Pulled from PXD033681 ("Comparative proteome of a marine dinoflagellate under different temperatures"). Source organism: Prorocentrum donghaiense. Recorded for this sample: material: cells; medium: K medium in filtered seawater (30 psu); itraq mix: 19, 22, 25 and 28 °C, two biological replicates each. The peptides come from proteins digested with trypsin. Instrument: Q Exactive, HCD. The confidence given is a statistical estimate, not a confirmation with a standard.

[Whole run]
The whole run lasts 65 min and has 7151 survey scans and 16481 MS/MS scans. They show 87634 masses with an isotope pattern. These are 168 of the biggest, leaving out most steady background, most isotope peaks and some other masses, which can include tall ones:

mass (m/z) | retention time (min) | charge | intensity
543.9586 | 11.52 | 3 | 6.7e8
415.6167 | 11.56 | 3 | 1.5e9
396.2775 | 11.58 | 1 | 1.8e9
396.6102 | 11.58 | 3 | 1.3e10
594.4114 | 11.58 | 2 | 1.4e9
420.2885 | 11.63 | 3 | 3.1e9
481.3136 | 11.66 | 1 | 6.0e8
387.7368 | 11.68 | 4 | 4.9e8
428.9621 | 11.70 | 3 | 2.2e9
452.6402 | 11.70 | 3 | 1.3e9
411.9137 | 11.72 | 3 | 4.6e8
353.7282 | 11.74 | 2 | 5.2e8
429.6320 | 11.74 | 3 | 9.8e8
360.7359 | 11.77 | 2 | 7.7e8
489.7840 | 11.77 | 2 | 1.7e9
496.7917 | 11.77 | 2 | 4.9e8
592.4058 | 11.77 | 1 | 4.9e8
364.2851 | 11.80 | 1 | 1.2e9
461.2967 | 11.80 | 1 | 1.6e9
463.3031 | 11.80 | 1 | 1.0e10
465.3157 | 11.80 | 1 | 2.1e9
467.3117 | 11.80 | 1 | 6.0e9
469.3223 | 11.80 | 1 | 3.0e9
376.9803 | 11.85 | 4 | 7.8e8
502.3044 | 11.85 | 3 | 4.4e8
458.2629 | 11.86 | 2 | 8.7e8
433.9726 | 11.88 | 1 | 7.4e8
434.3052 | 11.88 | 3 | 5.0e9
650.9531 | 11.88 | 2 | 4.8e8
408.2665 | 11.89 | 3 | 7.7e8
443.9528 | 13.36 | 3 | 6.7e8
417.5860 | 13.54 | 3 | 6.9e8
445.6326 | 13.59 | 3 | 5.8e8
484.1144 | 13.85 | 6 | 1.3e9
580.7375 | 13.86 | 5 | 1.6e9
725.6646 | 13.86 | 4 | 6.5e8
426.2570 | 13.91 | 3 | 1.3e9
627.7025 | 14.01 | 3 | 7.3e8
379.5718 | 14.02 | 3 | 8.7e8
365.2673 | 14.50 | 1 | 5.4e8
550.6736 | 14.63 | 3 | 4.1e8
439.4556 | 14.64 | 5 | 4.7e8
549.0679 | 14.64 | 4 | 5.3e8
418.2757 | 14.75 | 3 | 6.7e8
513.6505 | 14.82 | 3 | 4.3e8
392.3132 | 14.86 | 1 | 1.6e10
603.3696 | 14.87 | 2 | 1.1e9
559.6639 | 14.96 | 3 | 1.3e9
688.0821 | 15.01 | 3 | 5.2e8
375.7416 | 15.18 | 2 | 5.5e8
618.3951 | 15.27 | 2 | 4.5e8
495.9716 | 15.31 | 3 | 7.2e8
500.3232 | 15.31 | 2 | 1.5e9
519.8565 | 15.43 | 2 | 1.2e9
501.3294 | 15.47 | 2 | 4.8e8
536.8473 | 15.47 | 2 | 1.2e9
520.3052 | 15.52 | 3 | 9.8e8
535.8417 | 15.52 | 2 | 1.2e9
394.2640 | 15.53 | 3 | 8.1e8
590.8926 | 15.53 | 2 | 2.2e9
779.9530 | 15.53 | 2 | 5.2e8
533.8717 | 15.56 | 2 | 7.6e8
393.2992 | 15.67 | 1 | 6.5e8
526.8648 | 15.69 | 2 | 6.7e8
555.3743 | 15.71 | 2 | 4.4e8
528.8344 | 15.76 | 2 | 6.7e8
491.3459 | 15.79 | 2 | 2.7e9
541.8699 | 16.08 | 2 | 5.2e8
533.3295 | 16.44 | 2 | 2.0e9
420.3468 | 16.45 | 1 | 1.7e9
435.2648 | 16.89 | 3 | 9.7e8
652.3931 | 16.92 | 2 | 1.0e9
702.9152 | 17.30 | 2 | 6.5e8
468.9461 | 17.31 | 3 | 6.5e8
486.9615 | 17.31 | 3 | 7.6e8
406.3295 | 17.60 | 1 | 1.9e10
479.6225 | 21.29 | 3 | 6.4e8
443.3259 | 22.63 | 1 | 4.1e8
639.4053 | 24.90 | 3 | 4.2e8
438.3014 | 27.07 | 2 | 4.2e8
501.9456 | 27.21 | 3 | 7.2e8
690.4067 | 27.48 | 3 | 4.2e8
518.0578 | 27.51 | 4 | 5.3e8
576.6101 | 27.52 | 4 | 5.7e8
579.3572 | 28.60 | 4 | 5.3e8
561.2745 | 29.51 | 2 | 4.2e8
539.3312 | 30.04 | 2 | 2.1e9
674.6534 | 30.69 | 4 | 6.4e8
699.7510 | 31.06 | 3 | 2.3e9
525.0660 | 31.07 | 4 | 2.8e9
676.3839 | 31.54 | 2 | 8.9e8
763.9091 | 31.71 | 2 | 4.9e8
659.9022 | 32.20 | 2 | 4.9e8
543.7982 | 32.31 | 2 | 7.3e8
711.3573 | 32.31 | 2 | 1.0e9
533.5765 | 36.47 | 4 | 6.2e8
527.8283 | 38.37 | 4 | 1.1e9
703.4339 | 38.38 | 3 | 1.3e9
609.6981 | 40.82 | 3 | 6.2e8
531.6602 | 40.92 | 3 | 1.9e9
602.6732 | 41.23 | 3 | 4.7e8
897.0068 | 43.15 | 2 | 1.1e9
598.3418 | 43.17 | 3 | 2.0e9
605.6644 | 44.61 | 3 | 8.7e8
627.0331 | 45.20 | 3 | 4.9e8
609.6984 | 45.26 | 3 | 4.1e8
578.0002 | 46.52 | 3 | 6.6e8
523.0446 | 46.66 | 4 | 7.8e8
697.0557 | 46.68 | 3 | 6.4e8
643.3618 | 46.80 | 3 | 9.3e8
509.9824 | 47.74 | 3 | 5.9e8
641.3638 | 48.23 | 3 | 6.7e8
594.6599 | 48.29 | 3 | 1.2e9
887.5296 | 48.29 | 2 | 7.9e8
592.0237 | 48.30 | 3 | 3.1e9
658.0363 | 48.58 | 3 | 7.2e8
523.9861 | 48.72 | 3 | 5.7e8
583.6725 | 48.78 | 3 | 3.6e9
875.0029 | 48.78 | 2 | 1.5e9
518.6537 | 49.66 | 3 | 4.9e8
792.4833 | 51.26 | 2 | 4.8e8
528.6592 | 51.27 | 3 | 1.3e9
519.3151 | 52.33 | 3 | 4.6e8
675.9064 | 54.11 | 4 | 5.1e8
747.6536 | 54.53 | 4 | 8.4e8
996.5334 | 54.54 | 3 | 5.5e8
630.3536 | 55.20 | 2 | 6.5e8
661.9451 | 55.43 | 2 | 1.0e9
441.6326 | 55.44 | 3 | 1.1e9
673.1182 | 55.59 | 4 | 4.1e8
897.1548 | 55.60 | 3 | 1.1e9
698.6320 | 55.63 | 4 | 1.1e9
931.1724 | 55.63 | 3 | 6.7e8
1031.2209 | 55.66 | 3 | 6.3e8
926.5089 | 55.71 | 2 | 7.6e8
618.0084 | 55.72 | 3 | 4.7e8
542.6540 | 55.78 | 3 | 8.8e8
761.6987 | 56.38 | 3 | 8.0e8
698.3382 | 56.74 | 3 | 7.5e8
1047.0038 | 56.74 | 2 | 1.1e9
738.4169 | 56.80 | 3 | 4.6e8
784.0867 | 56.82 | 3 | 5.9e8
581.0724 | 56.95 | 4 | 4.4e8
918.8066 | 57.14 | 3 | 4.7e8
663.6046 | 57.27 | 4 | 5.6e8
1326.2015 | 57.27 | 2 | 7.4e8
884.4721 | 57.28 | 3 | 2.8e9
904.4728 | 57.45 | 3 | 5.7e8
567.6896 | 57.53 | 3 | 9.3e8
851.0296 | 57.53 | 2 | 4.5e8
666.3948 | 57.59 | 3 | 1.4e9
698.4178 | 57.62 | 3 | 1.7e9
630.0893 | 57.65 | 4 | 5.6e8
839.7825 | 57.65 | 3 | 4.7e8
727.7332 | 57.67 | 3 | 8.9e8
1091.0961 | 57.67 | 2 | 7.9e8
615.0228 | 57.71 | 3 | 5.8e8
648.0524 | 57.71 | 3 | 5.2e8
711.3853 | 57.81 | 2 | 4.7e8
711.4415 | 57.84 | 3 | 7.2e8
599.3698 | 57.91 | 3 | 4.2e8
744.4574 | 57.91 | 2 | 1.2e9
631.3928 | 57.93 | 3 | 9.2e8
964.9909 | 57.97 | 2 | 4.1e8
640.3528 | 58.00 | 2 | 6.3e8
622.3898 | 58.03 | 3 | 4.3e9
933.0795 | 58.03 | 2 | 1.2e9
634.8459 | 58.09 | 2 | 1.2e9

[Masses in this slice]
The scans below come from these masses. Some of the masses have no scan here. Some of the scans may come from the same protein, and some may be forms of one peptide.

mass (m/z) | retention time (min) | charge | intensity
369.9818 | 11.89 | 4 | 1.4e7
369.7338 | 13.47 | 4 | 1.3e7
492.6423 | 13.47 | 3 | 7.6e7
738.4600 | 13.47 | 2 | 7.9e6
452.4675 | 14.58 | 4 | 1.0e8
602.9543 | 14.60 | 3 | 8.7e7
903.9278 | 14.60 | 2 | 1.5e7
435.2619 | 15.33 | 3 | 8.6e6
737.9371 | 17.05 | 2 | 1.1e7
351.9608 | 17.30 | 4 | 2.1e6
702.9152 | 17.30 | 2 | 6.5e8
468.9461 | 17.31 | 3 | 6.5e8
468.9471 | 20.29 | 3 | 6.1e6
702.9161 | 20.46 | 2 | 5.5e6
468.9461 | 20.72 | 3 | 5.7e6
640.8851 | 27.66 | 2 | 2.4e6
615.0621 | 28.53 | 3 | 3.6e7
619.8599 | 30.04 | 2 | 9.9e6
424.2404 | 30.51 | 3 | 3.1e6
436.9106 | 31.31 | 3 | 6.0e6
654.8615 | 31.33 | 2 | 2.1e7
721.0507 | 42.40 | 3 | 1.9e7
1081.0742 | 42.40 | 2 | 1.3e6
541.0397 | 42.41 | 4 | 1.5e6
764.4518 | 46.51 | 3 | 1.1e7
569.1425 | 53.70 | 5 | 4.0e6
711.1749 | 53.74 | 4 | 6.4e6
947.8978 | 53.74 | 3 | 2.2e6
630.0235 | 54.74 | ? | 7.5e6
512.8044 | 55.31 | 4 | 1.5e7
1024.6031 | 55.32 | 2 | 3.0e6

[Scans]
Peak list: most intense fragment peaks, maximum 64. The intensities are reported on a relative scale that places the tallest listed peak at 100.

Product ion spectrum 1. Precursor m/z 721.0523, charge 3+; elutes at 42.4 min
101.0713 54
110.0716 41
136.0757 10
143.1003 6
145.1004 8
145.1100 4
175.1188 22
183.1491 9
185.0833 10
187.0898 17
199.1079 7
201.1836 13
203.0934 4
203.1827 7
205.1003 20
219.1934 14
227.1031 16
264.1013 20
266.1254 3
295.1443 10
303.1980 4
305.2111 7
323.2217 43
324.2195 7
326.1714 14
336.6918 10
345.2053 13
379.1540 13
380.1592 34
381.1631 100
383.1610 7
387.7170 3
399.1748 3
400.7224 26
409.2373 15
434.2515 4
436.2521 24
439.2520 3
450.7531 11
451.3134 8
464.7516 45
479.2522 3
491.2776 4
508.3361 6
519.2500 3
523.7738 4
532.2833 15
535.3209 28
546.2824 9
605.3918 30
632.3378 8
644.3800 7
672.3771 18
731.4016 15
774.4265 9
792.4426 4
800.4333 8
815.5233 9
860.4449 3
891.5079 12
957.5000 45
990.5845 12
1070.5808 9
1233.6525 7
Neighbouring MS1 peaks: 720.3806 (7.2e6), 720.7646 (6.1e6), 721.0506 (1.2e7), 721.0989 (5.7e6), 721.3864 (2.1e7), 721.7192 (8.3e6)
Assignment: [iTRAQ8plex]-MVHQQYLPEVLSQER - high, 99%
From: Calmodulin (PCOR1329_LOCUS18935, A0ABN9RA09, Prorocentrum cordatum)
Peak labels: imm Q (101.0713), imm H (110.0716), imm Y (136.0757), y1 (175.1188), cleaved tag (305.2111), internal-PEV (326.1714), b3²⁺ (336.6918), b4²⁺ (400.7224), b1 (436.2521), internal-LPEV (439.2520), b5²⁺ (464.7516), y8²⁺ (479.2522), y4 (519.2500), b2 (535.3209), b6²⁺ (546.2824), y5 (632.3378), a3 (644.3800), b3 (672.3771), y6 (731.4016), b4 (800.4333), y7 (860.4449), y8 (957.5000), y9 (1070.5808), y10 (1233.6525)

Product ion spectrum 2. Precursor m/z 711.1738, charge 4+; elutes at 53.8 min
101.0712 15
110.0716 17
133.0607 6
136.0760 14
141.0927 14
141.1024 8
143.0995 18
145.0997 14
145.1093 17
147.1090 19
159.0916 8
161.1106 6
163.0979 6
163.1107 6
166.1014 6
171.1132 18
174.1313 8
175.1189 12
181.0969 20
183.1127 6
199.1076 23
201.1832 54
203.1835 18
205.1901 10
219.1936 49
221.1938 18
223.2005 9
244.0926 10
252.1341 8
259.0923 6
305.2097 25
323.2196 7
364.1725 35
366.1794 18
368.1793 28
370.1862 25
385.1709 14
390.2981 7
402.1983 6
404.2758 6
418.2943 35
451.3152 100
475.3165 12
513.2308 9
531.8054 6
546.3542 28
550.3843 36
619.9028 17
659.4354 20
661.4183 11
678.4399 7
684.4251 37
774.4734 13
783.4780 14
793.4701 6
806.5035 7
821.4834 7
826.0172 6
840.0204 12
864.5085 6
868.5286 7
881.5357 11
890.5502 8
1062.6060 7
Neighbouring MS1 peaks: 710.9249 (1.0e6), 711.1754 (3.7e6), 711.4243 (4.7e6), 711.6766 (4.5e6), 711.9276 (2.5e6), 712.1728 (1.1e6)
Assignment: [iTRAQ8plex]-LGAIFK[iTRAQ8plex]EPTITPTADQVK[iTRAQ8plex] - high, 99%
From: Uncharacterized protein (PCOR1329_LOCUS39480, A0ABN9TJC8, Prorocentrum cordatum)
Peak labels: imm Q (101.0712), cleaved tag (305.2097), internal-PTAD (385.1709), a1 (390.2981), b1 (418.2943), y1 (451.3152), b2 (475.3165), internal-PTADQ (513.2308), y7²⁺ (531.8054), b3 (546.3542), y2 (550.3843), b6²⁺ (619.9028), b4 (659.4354), y3-NH3 (661.4183), y3 (678.4399), b7²⁺ (684.4251), b9-H2O²⁺ (774.4734), b9²⁺ (783.4780), y4 (793.4701), b5 (806.5035), b10²⁺ (840.0204), y5 (864.5085), b11-H2O²⁺ (881.5357), b11²⁺ (890.5502), y7 (1062.6060)

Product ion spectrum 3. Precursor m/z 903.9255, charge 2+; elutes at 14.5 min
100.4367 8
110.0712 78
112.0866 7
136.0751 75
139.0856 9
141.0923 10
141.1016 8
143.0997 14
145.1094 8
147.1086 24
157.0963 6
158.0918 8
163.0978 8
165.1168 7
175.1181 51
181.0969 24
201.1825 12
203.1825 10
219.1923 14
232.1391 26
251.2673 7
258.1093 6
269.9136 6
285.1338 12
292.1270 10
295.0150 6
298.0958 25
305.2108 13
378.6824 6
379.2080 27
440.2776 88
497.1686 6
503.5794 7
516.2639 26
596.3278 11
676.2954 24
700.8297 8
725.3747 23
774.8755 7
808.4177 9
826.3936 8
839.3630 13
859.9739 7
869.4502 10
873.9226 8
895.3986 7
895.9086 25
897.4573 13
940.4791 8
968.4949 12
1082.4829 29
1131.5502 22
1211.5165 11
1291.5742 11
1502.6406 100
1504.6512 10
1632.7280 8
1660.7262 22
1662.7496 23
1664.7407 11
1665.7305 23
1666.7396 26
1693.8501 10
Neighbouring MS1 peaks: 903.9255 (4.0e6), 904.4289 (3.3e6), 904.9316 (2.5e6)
Assignment: [iTRAQ8plex]-YQETAAYC[Carbamidomethyl]HFGR - high, 99%
From: methionine adenosyltransferase (PCOR1329_LOCUS9940, A0ABN9Q9A3, Prorocentrum cordatum)
Peak labels: imm H (110.0712), imm R-NH3 (112.0866), imm Y (136.0751), y1-NH3 (158.0918), y1 (175.1181), y2 (232.1391), internal-QE (258.1093), internal-HF (285.1338), internal-C[Carbamidomethyl]H (298.0958), cleaved tag (305.2108), y3 (379.2080), a1 (440.2776), y4 (516.2639), b2 (596.3278), y5 (676.2954), b3 (725.3747), b4-H2O (808.4177), y6 (839.3630), precursor-NH3²⁺ (895.3986), b5 (897.4573), b6 (968.4949), y9 (1082.4829), b7 (1131.5502), y10 (1211.5165), b8 (1291.5742), b11 (1632.7280)

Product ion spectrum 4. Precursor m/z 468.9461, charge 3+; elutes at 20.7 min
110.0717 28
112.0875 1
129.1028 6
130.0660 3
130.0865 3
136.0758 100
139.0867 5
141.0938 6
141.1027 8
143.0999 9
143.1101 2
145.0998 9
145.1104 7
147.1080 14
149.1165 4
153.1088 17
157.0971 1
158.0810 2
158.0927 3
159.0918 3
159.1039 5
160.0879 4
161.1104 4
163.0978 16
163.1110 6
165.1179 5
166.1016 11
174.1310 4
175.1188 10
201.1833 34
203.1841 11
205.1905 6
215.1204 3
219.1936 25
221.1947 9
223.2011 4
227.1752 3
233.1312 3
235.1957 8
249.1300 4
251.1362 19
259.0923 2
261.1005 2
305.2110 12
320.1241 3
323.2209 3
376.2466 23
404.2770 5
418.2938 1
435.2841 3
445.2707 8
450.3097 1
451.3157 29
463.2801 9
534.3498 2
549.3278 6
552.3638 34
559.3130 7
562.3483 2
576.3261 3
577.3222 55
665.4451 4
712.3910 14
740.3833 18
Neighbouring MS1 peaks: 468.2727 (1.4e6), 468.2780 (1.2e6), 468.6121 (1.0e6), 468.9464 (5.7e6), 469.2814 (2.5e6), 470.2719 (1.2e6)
Assignment: [iTRAQ8plex]-ASNYLTK[iTRAQ8plex] - high, 99%
From: methionine adenosyltransferase (PCOR1329_LOCUS9940, A0ABN9Q9A3, Prorocentrum cordatum)
Peak labels: imm Y (136.0758), cleaved tag (305.2110), b1 (376.2466), a2 (435.2841), b2-H2O (445.2707), y1 (451.3157), b2 (463.2801), y2-H2O (534.3498), a3 (549.3278), y2 (552.3638), b3-H2O (559.3130), b3 (577.3222), y3 (665.4451), a4 (712.3910), b4 (740.3833)

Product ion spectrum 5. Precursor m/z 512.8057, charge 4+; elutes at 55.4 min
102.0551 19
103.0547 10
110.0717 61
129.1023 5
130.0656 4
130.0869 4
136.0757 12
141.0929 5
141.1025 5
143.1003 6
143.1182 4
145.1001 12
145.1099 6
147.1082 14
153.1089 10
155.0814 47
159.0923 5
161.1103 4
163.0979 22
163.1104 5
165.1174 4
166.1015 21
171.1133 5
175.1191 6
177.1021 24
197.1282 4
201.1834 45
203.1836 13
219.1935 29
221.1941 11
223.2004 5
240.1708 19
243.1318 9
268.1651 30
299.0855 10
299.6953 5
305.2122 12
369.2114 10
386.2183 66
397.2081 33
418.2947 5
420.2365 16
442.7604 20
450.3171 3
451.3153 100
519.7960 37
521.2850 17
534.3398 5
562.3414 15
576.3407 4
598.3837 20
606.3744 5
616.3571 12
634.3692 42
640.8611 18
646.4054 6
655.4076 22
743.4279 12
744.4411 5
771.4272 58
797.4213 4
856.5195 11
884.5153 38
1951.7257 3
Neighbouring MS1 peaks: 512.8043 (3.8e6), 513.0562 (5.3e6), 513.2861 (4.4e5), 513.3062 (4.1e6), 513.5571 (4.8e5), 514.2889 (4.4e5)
Assignment: [iTRAQ8plex]-DTIHIPGIELGFK[iTRAQ8plex] - high, 99%
From: Uncharacterized protein (PCOR1329_LOCUS39480, A0ABN9TJC8, Prorocentrum cordatum)
Peak labels: imm E (102.0551), imm H (110.0717), internal-GI-CO (143.1182), internal-PG (155.0814), internal-GI (171.1133), internal-IE (243.1318), internal-IPG (268.1651), y2²⁺ (299.6953), cleaved tag (305.2122), b4²⁺ (386.2183), internal-PGIE (397.2081), b1 (420.2365), b5²⁺ (442.7604), y1 (451.3153), b7²⁺ (519.7960), b2 (521.2850), b8²⁺ (576.3407), y2 (598.3837), a3 (606.3744), b3-H2O (616.3571), b3 (634.3692), b9²⁺ (640.8611), y3 (655.4076), a4 (743.4279), b4 (771.4272), a5 (856.5195), b5 (884.5153)

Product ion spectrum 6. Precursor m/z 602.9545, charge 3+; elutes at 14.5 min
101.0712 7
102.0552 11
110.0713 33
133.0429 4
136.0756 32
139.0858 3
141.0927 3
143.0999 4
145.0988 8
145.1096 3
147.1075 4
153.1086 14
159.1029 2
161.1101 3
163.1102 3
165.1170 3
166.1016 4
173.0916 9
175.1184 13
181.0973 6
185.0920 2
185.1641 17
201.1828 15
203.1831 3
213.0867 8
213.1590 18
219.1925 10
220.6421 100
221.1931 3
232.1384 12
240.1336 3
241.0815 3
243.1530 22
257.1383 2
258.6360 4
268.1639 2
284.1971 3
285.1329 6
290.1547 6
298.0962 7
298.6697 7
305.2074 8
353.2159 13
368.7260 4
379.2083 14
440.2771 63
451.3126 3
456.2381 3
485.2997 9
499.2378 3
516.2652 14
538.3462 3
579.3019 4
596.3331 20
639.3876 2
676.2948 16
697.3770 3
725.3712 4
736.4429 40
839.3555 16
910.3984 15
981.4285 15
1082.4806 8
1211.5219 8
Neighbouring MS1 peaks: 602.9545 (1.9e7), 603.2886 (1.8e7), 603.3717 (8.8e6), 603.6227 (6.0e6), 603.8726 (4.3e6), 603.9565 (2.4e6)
The same neutral mass as scan 3, in a different charge state and at about the same time. The peaks in common include that scan's y1, y2, y3, y4, y5, y6, y9 and y10.
Assignment: [iTRAQ8plex]-YQETAAYC[Carbamidomethyl]HFGR - high, 99%
From: methionine adenosyltransferase (PCOR1329_LOCUS9940, A0ABN9Q9A3, Prorocentrum cordatum)
Peak labels: imm Q (101.0712), imm E (102.0552), imm H (110.0713), imm C(cam) (133.0429), imm Y (136.0756), internal-TA (173.0916), y1 (175.1184), y2 (232.1384), internal-HF-CO (257.1383), y4²⁺ (258.6360), internal-HF (285.1329), internal-C[Carbamidomethyl]H (298.0962), y3 (379.2083), a1 (440.2771), y4-NH3 (499.2378), y4 (516.2652), b2-NH3 (579.3019), b2 (596.3331), y5 (676.2948), a3 (697.3770), b3 (725.3712), y6 (839.3555), y7 (910.3984), y8 (981.4285), y9 (1082.4806), y10 (1211.5219)

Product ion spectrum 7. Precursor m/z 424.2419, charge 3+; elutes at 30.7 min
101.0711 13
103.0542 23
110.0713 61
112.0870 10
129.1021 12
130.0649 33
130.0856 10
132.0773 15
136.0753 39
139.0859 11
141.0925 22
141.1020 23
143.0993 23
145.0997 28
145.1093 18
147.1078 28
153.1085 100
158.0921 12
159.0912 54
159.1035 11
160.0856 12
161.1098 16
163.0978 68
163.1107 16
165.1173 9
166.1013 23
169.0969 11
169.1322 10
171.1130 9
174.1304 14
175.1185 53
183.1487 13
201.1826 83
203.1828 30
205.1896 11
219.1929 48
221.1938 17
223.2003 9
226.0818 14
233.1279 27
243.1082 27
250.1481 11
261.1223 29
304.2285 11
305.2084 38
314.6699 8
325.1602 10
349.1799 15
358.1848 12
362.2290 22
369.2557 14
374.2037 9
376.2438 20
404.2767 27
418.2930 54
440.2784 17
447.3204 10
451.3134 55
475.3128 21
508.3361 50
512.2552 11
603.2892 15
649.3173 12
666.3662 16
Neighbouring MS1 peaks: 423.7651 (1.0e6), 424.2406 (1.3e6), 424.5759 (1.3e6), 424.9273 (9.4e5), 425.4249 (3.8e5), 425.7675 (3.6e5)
Assignment: NQPYLFGK[iTRAQ8plex] - very low, 35%; alternatively none of these - medium, 65%
From: ABC transporter domain-containing protein (PCOR1329_LOCUS52773, A0ABN9UY35, Prorocentrum cordatum), if the peptide is right
Peak labels: imm Q (101.0711), imm Y (136.0753), b2-NH3 (226.0818), b2 (243.1082), y4-NH3²⁺ (376.2438), y1 (451.3134), y2 (508.3361)

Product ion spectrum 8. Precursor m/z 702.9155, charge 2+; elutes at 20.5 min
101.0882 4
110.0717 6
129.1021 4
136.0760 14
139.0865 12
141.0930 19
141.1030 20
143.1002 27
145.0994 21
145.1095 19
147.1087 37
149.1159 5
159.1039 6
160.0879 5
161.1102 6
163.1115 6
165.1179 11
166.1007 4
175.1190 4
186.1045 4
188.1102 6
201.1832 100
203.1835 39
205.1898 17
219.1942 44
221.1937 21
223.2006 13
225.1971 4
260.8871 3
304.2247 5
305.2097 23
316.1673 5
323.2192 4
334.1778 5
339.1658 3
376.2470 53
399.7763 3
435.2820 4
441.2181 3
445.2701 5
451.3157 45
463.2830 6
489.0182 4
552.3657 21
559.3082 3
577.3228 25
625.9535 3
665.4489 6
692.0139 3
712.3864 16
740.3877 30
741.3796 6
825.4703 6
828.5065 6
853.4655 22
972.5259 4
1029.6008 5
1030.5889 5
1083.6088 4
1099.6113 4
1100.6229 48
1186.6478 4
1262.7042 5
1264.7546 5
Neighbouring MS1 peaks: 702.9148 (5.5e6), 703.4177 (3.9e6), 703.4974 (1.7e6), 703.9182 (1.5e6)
Same neutral mass as scan 4, at another charge and at about the same time. The peaks in common include scan 4's b1, b2, b3, b4, y1, y2 and y3.
Assignment: [iTRAQ8plex]-ASNYLTK[iTRAQ8plex] - high, 99%
From: methionine adenosyltransferase (PCOR1329_LOCUS9940, A0ABN9Q9A3, Prorocentrum cordatum)
Peak labels: imm Y (136.0760), cleaved tag (305.2097), b1 (376.2470), a2 (435.2820), b2-H2O (445.2701), y1 (451.3157), b2 (463.2830), y2 (552.3657), b3-H2O (559.3082), b3 (577.3228), y3 (665.4489), a4 (712.3864), b4 (740.3877), a5 (825.4703), y4 (828.5065), b5 (853.4655), y6 (1029.6008)

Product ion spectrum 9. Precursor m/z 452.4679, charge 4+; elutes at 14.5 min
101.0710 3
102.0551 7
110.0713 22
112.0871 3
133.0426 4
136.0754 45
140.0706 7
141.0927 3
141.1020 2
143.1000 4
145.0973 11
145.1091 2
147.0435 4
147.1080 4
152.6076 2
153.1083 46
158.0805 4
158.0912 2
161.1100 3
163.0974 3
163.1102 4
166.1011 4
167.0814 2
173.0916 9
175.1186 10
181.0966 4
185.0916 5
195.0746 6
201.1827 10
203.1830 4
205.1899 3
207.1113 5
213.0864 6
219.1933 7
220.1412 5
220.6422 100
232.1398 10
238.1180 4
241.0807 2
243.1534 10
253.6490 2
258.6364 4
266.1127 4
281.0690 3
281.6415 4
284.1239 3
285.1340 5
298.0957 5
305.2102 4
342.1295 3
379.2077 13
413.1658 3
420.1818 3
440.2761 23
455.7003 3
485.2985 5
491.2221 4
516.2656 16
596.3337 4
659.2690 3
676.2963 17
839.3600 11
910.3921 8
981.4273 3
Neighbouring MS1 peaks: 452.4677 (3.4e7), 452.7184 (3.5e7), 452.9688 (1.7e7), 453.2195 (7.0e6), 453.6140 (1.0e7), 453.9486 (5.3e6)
Same neutral mass as scan 6, at another charge and at about the same time. The peaks in common include scan 6's y2, y3, y4, y4²⁺, y5, y6, y7 and y8.
Assignment: [iTRAQ8plex]-YQETAAYC[Carbamidomethyl]HFGR - high, 99%
From: methionine adenosyltransferase (PCOR1329_LOCUS9940, A0ABN9Q9A3, Prorocentrum cordatum)
Peak labels: imm Q (101.0710), imm E (102.0551), imm H (110.0713), imm R-NH3 (112.0871), imm C(cam) (133.0426), imm Y (136.0754), y1-NH3 (158.0912), y1 (175.1186), y2 (232.1398), y4²⁺ (258.6364), cleaved tag (305.2102), y3 (379.2077), y6²⁺ (420.1818), a1 (440.2761), y7²⁺ (455.7003), y8²⁺ (491.2221), y4 (516.2656), b2 (596.3337), y5-NH3 (659.2690), y5 (676.2963), y6 (839.3600), y7 (910.3921), y8 (981.4273)

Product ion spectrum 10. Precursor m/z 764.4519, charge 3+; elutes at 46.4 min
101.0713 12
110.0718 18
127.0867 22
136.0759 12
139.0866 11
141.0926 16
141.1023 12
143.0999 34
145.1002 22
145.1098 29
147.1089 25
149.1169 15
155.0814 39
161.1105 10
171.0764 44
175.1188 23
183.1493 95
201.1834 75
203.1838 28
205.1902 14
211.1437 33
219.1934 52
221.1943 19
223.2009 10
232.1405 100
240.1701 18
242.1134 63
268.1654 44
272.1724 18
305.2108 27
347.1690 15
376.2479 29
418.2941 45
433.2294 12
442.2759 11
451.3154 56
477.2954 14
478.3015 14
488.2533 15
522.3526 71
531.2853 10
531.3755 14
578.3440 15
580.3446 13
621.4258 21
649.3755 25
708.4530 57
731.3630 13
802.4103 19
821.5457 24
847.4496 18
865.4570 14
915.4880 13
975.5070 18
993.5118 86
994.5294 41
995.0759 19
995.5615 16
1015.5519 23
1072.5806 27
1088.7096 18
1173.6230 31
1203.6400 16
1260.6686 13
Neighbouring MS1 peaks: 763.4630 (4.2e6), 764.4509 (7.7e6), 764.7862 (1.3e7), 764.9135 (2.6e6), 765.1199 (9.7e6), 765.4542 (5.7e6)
Assignment: [iTRAQ8plex]-ATTADTQPIGPILSVAK[iTRAQ8plex] - high, 99%
From: RNA cytidine acetyltransferase (PCOR1329_LOCUS4731, A0ABN9PP44, Prorocentrum cordatum)
Peak labels: imm Q (101.0713), internal-PIG (268.1654), cleaved tag (305.2108), b1 (376.2479), y1 (451.3154), b2 (477.2954), internal-PIGPI (478.3015), y2 (522.3526), b3 (578.3440), y3 (621.4258), b4 (649.3755), y4 (708.4530), y5 (821.5457), b6-H2O (847.4496), b6 (865.4570), b7-H2O (975.5070), b7 (993.5118), b9 (1203.6400), b10 (1260.6686)

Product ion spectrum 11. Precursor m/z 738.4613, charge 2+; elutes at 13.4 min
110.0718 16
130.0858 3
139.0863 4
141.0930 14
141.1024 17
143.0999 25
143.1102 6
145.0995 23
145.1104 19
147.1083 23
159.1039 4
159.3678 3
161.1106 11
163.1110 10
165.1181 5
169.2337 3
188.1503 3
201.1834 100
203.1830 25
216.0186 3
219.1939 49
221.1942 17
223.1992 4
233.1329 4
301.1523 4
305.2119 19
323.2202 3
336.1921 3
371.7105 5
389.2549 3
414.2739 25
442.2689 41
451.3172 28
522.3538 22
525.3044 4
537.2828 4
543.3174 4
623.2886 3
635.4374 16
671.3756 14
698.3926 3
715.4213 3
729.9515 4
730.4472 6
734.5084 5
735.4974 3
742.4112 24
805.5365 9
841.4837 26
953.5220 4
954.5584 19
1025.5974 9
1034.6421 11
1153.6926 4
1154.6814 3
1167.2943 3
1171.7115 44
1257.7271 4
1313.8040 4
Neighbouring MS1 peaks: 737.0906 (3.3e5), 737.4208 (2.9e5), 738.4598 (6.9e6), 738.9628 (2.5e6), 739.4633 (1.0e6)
Assignment: [iTRAQ8plex]-HTQAVLAK[iTRAQ8plex] - high, 99%
From: ABC transporter domain-containing protein (PCOR1329_LOCUS52773, A0ABN9UY35, Prorocentrum cordatum)
Peak labels: imm H (110.0718), internal-TQA (301.1523), cleaved tag (305.2119), b4²⁺ (371.7105), a1 (414.2739), b1 (442.2689), y1 (451.3172), y2 (522.3538), b2-H2O (525.3044), b2 (543.3174), y3 (635.4374), b3 (671.3756), precursor-NH3²⁺ (729.9515), precursor-NH3²⁺+i (730.4472), y4 (734.5084), b4 (742.4112), y5 (805.5365), b5 (841.4837), b6 (954.5584), b7 (1025.5974), y7 (1034.6421)

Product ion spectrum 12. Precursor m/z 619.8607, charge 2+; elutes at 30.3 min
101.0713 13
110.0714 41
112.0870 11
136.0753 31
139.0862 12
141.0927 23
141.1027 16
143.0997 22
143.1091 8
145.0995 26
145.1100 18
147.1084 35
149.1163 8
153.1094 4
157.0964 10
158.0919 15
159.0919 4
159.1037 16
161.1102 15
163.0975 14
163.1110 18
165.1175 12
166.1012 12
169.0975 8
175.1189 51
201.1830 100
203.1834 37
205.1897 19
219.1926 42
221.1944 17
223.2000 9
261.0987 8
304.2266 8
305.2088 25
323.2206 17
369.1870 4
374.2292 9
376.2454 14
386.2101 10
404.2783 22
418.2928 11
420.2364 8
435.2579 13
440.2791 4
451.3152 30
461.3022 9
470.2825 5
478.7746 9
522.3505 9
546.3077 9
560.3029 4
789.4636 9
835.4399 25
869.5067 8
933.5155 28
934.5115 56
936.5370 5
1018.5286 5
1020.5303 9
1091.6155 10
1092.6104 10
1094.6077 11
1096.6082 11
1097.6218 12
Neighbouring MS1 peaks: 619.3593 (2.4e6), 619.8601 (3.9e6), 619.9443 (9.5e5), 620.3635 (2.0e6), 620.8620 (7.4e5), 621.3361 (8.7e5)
Assignment: [iTRAQ8plex]-VGSQIFGAR - fairly high, 90%
From: Pyridoxal phosphate homeostasis protein (PCOR1329_LOCUS11559, A0ABN9QFW7, Prorocentrum cordatum)
Peak labels: imm Q (101.0713), imm R-NH3 (112.0870), y1-NH3 (158.0919), y1 (175.1189), cleaved tag (305.2088), b1 (404.2783), b2 (461.3022), y5-NH3 (546.3077), b5 (789.4636), y8 (835.4399), b6 (936.5370)

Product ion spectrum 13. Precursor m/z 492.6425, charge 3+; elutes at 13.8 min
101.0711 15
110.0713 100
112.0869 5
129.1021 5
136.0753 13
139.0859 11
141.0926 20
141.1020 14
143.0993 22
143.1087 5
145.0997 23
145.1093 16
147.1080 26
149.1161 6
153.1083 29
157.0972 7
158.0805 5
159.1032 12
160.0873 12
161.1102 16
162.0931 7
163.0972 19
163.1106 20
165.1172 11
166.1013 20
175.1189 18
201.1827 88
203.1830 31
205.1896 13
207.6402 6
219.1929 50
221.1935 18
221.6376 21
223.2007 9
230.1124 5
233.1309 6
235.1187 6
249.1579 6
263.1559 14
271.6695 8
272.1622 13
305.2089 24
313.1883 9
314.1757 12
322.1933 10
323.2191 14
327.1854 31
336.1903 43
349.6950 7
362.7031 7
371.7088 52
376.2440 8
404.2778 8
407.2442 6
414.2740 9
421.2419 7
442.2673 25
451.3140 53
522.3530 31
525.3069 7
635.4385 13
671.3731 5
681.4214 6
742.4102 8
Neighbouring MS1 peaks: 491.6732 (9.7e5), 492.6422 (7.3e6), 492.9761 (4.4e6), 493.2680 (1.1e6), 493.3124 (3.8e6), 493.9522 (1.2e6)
The same neutral mass as scan 11, at another charge and at about the same time. Recurring here: scan 11's b1, b3, b4, b4²⁺, y1, y2 and y3.
Assignment: [iTRAQ8plex]-HTQAVLAK[iTRAQ8plex] - high, 99%
From: ABC transporter domain-containing protein (PCOR1329_LOCUS52773, A0ABN9UY35, Prorocentrum cordatum)
Peak labels: imm Q (101.0711), imm H (110.0713), b1²⁺ (221.6376), b2-H2O²⁺ (263.1559), b2²⁺ (272.1622), cleaved tag (305.2089), b3-H2O²⁺ (327.1854), b3²⁺ (336.1903), b4-H2O²⁺ (362.7031), b4²⁺ (371.7088), a1 (414.2740), b5²⁺ (421.2419), b1 (442.2673), y1 (451.3140), y2 (522.3530), b2-H2O (525.3069), y3 (635.4385), b3 (671.3731), b4 (742.4102)

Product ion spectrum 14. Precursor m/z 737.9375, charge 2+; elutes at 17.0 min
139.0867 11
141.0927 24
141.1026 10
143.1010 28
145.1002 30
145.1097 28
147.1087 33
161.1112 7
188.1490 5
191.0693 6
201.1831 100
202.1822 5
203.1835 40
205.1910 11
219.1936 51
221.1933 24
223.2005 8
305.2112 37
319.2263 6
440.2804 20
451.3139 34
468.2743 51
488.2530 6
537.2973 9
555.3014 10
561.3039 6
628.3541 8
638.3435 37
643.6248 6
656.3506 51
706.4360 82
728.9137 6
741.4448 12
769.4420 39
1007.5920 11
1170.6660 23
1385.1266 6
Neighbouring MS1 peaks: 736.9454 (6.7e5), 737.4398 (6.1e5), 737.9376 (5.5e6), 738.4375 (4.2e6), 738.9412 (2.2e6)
Assignment: [iTRAQ8plex]-YSTIPSAK[iTRAQ8plex] - medium, 70%; alternatively none of these - very low, 30%
From: Uncharacterized protein (PCOR1329_LOCUS21563, A0ABN9RKE2, Prorocentrum cordatum), if the peptide is right
Peak labels: cleaved tag (305.2112), a1 (440.2804), y1 (451.3139), b1 (468.2743), b2-H2O (537.2973), b2 (555.3014), a3 (628.3541), b3-H2O (638.3435), b3 (656.3506), y4 (706.4360), b4 (769.4420), y7 (1007.5920)

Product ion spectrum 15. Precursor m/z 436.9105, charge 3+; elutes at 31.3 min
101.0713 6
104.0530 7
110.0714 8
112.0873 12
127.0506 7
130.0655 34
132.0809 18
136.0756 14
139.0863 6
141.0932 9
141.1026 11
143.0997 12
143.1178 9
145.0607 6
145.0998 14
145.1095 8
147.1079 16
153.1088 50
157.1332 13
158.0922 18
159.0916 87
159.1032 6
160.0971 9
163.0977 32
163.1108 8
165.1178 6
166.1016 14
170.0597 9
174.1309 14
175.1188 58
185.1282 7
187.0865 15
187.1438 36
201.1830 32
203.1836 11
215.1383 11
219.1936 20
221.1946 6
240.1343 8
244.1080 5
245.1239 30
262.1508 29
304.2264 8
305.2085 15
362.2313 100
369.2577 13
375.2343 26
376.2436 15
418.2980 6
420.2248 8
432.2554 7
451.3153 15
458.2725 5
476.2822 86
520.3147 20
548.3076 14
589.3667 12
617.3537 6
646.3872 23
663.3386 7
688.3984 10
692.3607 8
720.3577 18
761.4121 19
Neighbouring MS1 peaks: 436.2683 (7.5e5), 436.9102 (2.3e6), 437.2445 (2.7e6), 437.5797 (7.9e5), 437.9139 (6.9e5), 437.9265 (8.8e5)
Assignment: [iTRAQ8plex]-GWN[Deamidated]GITISR - high, 99%
From: Uncharacterized protein (PCOR1329_LOCUS39480, A0ABN9TJC8, Prorocentrum cordatum)
Peak labels: imm R-NH3 (112.0873), y1-NH3 (158.0922), imm W (159.0916), imm W+i (160.0971), y1 (175.1188), internal-IT-CO (187.1438), internal-IT (215.1383), y2-NH3 (245.1239), y2 (262.1508), b1 (362.2313), y3 (375.2343), y4-H2O (458.2725), y4 (476.2822), a2 (520.3147), b2 (548.3076), y5 (589.3667), y6 (646.3872), b3 (663.3386), a4 (692.3607), b4 (720.3577), y7 (761.4121)

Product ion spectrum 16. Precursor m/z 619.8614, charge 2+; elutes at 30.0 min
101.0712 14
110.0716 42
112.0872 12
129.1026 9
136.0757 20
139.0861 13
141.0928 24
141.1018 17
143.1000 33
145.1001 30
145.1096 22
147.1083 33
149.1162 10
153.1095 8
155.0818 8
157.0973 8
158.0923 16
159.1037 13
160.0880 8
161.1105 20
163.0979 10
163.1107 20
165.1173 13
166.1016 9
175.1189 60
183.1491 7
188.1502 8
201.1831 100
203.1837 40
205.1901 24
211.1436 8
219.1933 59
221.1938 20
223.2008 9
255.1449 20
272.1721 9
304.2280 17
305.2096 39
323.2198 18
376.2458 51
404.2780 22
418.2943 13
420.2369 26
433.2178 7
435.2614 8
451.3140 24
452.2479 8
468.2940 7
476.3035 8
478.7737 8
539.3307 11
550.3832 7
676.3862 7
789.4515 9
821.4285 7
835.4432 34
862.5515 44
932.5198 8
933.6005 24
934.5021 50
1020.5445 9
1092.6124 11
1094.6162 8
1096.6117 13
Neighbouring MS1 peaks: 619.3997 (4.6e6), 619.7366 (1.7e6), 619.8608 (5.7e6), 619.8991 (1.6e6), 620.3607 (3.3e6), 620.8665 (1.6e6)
Same precursor as scan 12 and at about the same time. The peaks in common include that scan's b1, y1 and y8.
Assignment: [iTRAQ8plex]-VGSQIFGAR - fairly high, 90%
From: Pyridoxal phosphate homeostasis protein (PCOR1329_LOCUS11559, A0ABN9QFW7, Prorocentrum cordatum)
Peak labels: imm Q (101.0712), imm R-NH3 (112.0872), y1-NH3 (158.0923), y1 (175.1189), b1 (404.2780), y4-NH3 (433.2178), b4 (676.3862), y8 (835.4432)

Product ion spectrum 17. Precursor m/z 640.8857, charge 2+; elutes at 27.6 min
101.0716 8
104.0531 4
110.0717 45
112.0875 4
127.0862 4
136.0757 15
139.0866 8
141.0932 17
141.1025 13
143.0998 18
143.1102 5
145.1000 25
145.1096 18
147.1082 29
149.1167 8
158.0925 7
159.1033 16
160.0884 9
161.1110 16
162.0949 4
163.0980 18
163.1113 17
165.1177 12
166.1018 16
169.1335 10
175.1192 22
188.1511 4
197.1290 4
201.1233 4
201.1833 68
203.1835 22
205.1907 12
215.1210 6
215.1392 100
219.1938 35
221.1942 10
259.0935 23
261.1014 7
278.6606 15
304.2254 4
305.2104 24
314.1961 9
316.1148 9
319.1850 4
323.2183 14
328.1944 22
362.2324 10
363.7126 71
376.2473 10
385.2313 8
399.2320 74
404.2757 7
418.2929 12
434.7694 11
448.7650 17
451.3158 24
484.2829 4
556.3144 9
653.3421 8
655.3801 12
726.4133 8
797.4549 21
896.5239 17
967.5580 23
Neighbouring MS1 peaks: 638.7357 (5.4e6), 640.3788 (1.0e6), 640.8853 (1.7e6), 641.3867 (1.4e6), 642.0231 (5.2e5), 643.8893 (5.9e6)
Assignment: [iTRAQ8plex]-GHGVAAVAVPV - high, 99%
From: ABC transporter domain-containing protein (PCOR1329_LOCUS52773, A0ABN9UY35, Prorocentrum cordatum)
Peak labels: imm H (110.0717), y2-H2O (197.1290), y2 (215.1392), cleaved tag (305.2104), b1 (362.2324), b5²⁺ (363.7126), b6²⁺ (399.2320), b7²⁺ (448.7650), b8²⁺ (484.2829), b3 (556.3144), b4 (655.3801), b5 (726.4133), b6 (797.4549), b7 (896.5239), b8 (967.5580)

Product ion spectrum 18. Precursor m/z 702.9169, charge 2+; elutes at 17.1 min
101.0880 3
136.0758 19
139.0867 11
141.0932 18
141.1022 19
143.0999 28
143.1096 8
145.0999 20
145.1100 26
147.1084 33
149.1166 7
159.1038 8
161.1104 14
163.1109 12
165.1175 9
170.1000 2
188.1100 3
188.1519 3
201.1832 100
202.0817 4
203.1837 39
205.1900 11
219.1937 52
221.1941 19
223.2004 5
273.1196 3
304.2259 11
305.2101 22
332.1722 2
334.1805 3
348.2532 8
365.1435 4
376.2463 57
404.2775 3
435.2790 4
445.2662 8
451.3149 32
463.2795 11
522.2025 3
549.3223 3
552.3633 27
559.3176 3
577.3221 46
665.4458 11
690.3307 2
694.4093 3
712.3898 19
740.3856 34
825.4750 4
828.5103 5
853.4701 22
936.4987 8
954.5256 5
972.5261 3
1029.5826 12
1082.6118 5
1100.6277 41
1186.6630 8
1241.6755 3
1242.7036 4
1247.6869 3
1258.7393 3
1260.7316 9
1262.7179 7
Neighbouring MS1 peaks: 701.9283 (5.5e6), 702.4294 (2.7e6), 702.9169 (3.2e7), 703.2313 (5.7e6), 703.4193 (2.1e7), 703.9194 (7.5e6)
Same neutral mass as scan 4, at another charge, but 4 min earlier. Recurring here: scan 4's b1, b2, b3, b4, y1, y2 and y3.
Assignment: [iTRAQ8plex]-ASNYLTK[iTRAQ8plex] - high, 99%
From: methionine adenosyltransferase (PCOR1329_LOCUS9940, A0ABN9Q9A3, Prorocentrum cordatum)
Peak labels: imm Y (136.0758), cleaved tag (305.2101), a1 (348.2532), internal-SNY (365.1435), b1 (376.2463), b2-H2O (445.2662), y1 (451.3149), b2 (463.2795), a3 (549.3223), y2 (552.3633), b3 (577.3221), y3 (665.4458), precursor-NH3²⁺ (694.4093), a4 (712.3898), b4 (740.3856), a5 (825.4750), y4 (828.5103), b5 (853.4701), b6-H2O (936.4987), y6 (1029.5826)

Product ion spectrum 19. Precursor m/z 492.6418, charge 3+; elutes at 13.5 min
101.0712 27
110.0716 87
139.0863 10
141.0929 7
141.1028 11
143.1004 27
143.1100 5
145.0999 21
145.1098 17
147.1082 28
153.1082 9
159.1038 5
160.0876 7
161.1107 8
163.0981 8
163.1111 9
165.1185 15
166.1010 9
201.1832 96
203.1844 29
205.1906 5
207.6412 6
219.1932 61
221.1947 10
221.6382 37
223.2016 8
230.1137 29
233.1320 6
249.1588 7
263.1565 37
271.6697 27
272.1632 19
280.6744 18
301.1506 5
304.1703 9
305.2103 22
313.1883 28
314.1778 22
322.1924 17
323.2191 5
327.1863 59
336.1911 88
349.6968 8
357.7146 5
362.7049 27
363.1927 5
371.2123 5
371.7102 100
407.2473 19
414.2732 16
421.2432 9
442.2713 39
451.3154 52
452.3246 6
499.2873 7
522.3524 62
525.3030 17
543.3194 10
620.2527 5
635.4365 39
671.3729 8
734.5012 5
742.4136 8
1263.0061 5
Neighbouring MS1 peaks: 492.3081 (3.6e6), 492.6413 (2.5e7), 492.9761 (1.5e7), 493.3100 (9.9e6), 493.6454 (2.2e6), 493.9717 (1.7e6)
The same precursor as scan 13 and at about the same time. Recurring here: that scan's b3, b3²⁺, b4, b4²⁺, b5²⁺, y1, y2 and y3.
Assignment: [iTRAQ8plex]-HTQAVLAK[iTRAQ8plex] - high, 99%
From: ABC transporter domain-containing protein (PCOR1329_LOCUS52773, A0ABN9UY35, Prorocentrum cordatum)
Peak labels: imm Q (101.0712), imm H (110.0716), b1²⁺ (221.6382), internal-TQ (230.1137), b2-H2O²⁺ (263.1565), b2²⁺ (272.1632), internal-TQA (301.1506), cleaved tag (305.2103), b3-H2O²⁺ (327.1863), b3²⁺ (336.1911), b4-H2O²⁺ (362.7049), b4-NH3²⁺ (363.1927), b4²⁺ (371.7102), a1 (414.2732), b5²⁺ (421.2432), b1 (442.2713), y1 (451.3154), y2 (522.3524), b2-H2O (525.3030), b2 (543.3194), y3 (635.4365), b3 (671.3729), y4 (734.5012), b4 (742.4136)

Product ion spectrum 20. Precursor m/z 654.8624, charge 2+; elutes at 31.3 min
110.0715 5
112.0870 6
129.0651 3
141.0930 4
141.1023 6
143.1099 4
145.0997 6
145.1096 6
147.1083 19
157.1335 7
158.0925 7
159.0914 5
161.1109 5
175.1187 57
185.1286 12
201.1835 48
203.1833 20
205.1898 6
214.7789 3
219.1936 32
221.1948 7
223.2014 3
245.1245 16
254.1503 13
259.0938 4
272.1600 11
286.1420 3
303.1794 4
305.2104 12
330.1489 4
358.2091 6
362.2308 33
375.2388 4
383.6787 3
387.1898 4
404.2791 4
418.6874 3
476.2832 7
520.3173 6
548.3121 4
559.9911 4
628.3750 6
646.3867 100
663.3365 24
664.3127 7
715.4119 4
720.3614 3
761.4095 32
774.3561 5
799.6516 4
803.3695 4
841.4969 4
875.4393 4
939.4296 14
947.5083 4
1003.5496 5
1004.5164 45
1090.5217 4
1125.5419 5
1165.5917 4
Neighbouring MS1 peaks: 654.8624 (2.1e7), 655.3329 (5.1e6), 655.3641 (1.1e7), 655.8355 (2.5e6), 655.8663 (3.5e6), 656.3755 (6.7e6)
Same neutral mass as scan 15, in a different charge state and at about the same time. The peaks in common include scan 15's b2, b3, b4, y1, y3, y4, y6 and y7.
Assignment: [iTRAQ8plex]-GWN[Deamidated]GITISR - high, 99%
From: Uncharacterized protein (PCOR1329_LOCUS39480, A0ABN9TJC8, Prorocentrum cordatum)
Peak labels: imm R-NH3 (112.0870), y1-NH3 (158.0925), imm W (159.0914), y1 (175.1187), y2-NH3 (245.1245), internal-GIT-H2O (254.1503), internal-GIT (272.1600), cleaved tag (305.2104), y3-NH3 (358.2091), b1 (362.2308), y3 (375.2388), internal-N[Deamidated]GIT (387.1898), y4 (476.2832), a2 (520.3173), b2 (548.3121), y6-H2O (628.3750), y6 (646.3867), b3 (663.3365), b4 (720.3614), y7 (761.4095), y8 (947.5083)

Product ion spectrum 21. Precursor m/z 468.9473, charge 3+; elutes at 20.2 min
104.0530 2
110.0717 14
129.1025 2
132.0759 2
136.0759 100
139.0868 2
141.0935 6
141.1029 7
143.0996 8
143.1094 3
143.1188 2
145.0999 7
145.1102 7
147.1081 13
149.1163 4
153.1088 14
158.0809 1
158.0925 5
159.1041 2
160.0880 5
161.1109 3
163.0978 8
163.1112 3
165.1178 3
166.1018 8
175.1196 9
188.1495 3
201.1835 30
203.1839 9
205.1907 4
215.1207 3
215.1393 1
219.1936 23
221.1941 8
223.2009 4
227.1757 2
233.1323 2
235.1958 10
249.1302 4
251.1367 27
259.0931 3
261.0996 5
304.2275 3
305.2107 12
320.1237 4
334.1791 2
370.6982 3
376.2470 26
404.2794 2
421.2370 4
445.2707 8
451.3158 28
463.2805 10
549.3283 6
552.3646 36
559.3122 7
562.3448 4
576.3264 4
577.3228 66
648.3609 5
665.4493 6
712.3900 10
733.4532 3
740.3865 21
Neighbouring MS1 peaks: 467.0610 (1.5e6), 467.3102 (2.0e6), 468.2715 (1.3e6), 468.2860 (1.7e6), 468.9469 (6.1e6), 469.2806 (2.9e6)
Same neutral mass as scan 18, in a different charge state, but 3 min later. Recurring here: scan 18's b1, b2, b3, b4, y1, y2 and y3.
Assignment: [iTRAQ8plex]-ASNYLTK[iTRAQ8plex] - high, 99%
From: methionine adenosyltransferase (PCOR1329_LOCUS9940, A0ABN9Q9A3, Prorocentrum cordatum)
Peak labels: imm Y (136.0759), internal-LT (215.1393), cleaved tag (305.2107), b1 (376.2470), b2-H2O (445.2707), y1 (451.3158), b2 (463.2805), a3 (549.3283), y2 (552.3646), b3-H2O (559.3122), b3 (577.3228), y3 (665.4493), a4 (712.3900), b4 (740.3865)

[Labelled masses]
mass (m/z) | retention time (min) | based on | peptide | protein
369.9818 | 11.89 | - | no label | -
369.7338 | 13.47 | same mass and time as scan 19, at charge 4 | [iTRAQ8plex]-HTQAVLAK[iTRAQ8plex] | ABC transporter domain-containing protein (A0ABN9UY35)
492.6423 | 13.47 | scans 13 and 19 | [iTRAQ8plex]-HTQAVLAK[iTRAQ8plex] | ABC transporter domain-containing protein (A0ABN9UY35)
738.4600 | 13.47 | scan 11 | [iTRAQ8plex]-HTQAVLAK[iTRAQ8plex] | ABC transporter domain-containing protein (A0ABN9UY35)
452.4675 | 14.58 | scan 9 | [iTRAQ8plex]-YQETAAYC[Carbamidomethyl]HFGR | methionine adenosyltransferase (A0ABN9Q9A3)
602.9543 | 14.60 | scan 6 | [iTRAQ8plex]-YQETAAYC[Carbamidomethyl]HFGR | methionine adenosyltransferase (A0ABN9Q9A3)
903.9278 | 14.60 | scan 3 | [iTRAQ8plex]-YQETAAYC[Carbamidomethyl]HFGR | methionine adenosyltransferase (A0ABN9Q9A3)
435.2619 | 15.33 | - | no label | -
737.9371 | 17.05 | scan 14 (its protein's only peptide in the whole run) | [iTRAQ8plex]-YSTIPSAK[iTRAQ8plex] (uncertain) | Uncharacterized protein (A0ABN9RKE2), if the peptide is right (rests on one peptide)
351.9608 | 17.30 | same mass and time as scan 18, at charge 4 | [iTRAQ8plex]-ASNYLTK[iTRAQ8plex] | methionine adenosyltransferase (A0ABN9Q9A3)
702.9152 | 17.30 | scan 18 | [iTRAQ8plex]-ASNYLTK[iTRAQ8plex] | methionine adenosyltransferase (A0ABN9Q9A3)
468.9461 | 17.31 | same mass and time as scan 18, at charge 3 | [iTRAQ8plex]-ASNYLTK[iTRAQ8plex] | methionine adenosyltransferase (A0ABN9Q9A3)
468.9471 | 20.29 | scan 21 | [iTRAQ8plex]-ASNYLTK[iTRAQ8plex] | methionine adenosyltransferase (A0ABN9Q9A3)
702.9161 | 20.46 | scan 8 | [iTRAQ8plex]-ASNYLTK[iTRAQ8plex] | methionine adenosyltransferase (A0ABN9Q9A3)
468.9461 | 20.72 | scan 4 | [iTRAQ8plex]-ASNYLTK[iTRAQ8plex] | methionine adenosyltransferase (A0ABN9Q9A3)
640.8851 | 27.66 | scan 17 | [iTRAQ8plex]-GHGVAAVAVPV | ABC transporter domain-containing protein (A0ABN9UY35)
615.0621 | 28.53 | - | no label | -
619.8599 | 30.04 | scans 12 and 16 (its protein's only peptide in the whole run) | [iTRAQ8plex]-VGSQIFGAR | Pyridoxal phosphate homeostasis protein (A0ABN9QFW7) (rests on one peptide)
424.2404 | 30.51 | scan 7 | NQPYLFGK[iTRAQ8plex] (only a guess) | ABC transporter domain-containing protein (A0ABN9UY35), if the peptide is right
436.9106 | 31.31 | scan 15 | [iTRAQ8plex]-GWN[Deamidated]GITISR | Uncharacterized protein (A0ABN9TJC8)
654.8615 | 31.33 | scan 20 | [iTRAQ8plex]-GWN[Deamidated]GITISR | Uncharacterized protein (A0ABN9TJC8)
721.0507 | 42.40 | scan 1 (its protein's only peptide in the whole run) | [iTRAQ8plex]-MVHQQYLPEVLSQER | Calmodulin (A0ABN9RA09) (rests on one peptide)
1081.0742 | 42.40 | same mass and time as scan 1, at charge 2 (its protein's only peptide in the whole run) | [iTRAQ8plex]-MVHQQYLPEVLSQER | Calmodulin (A0ABN9RA09) (rests on one peptide)
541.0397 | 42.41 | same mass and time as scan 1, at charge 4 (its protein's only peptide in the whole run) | [iTRAQ8plex]-MVHQQYLPEVLSQER | Calmodulin (A0ABN9RA09) (rests on one peptide)
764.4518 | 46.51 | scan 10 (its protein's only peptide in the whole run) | [iTRAQ8plex]-ATTADTQPIGPILSVAK[iTRAQ8plex] | RNA cytidine acetyltransferase (A0ABN9PP44) (rests on one peptide)
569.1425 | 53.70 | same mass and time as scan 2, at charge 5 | [iTRAQ8plex]-LGAIFK[iTRAQ8plex]EPTITPTADQVK[iTRAQ8plex] | Uncharacterized protein (A0ABN9TJC8)
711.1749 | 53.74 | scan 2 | [iTRAQ8plex]-LGAIFK[iTRAQ8plex]EPTITPTADQVK[iTRAQ8plex] | Uncharacterized protein (A0ABN9TJC8)
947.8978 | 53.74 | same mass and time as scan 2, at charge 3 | [iTRAQ8plex]-LGAIFK[iTRAQ8plex]EPTITPTADQVK[iTRAQ8plex] | Uncharacterized protein (A0ABN9TJC8)
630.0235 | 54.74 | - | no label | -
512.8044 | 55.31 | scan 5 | [iTRAQ8plex]-DTIHIPGIELGFK[iTRAQ8plex] | Uncharacterized protein (A0ABN9TJC8)
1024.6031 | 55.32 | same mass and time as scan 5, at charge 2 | [iTRAQ8plex]-DTIHIPGIELGFK[iTRAQ8plex] | Uncharacterized protein (A0ABN9TJC8)

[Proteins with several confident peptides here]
- Scans 2, 5, 15 and 20: 3 peptides of Uncharacterized protein (PCOR1329_LOCUS39480, A0ABN9TJC8, Prorocentrum cordatum). These scans cover residues 71-88 and 106-127 of its 175 residues.
- Scans 3, 4, 6, 8, 9, 18 and 21: 2 peptides of methionine adenosyltransferase (PCOR1329_LOCUS9940, A0ABN9Q9A3, Prorocentrum cordatum). These scans cover residues 455-466 and 502-508 of its 984 residues.
- Scans 11, 13, 17 and 19: 2 peptides of ABC transporter domain-containing protein (PCOR1329_LOCUS52773, A0ABN9UY35, Prorocentrum cordatum). These scans cover residues 71-81 and 177-184 of its 985 residues. Scan 7 may belong here too.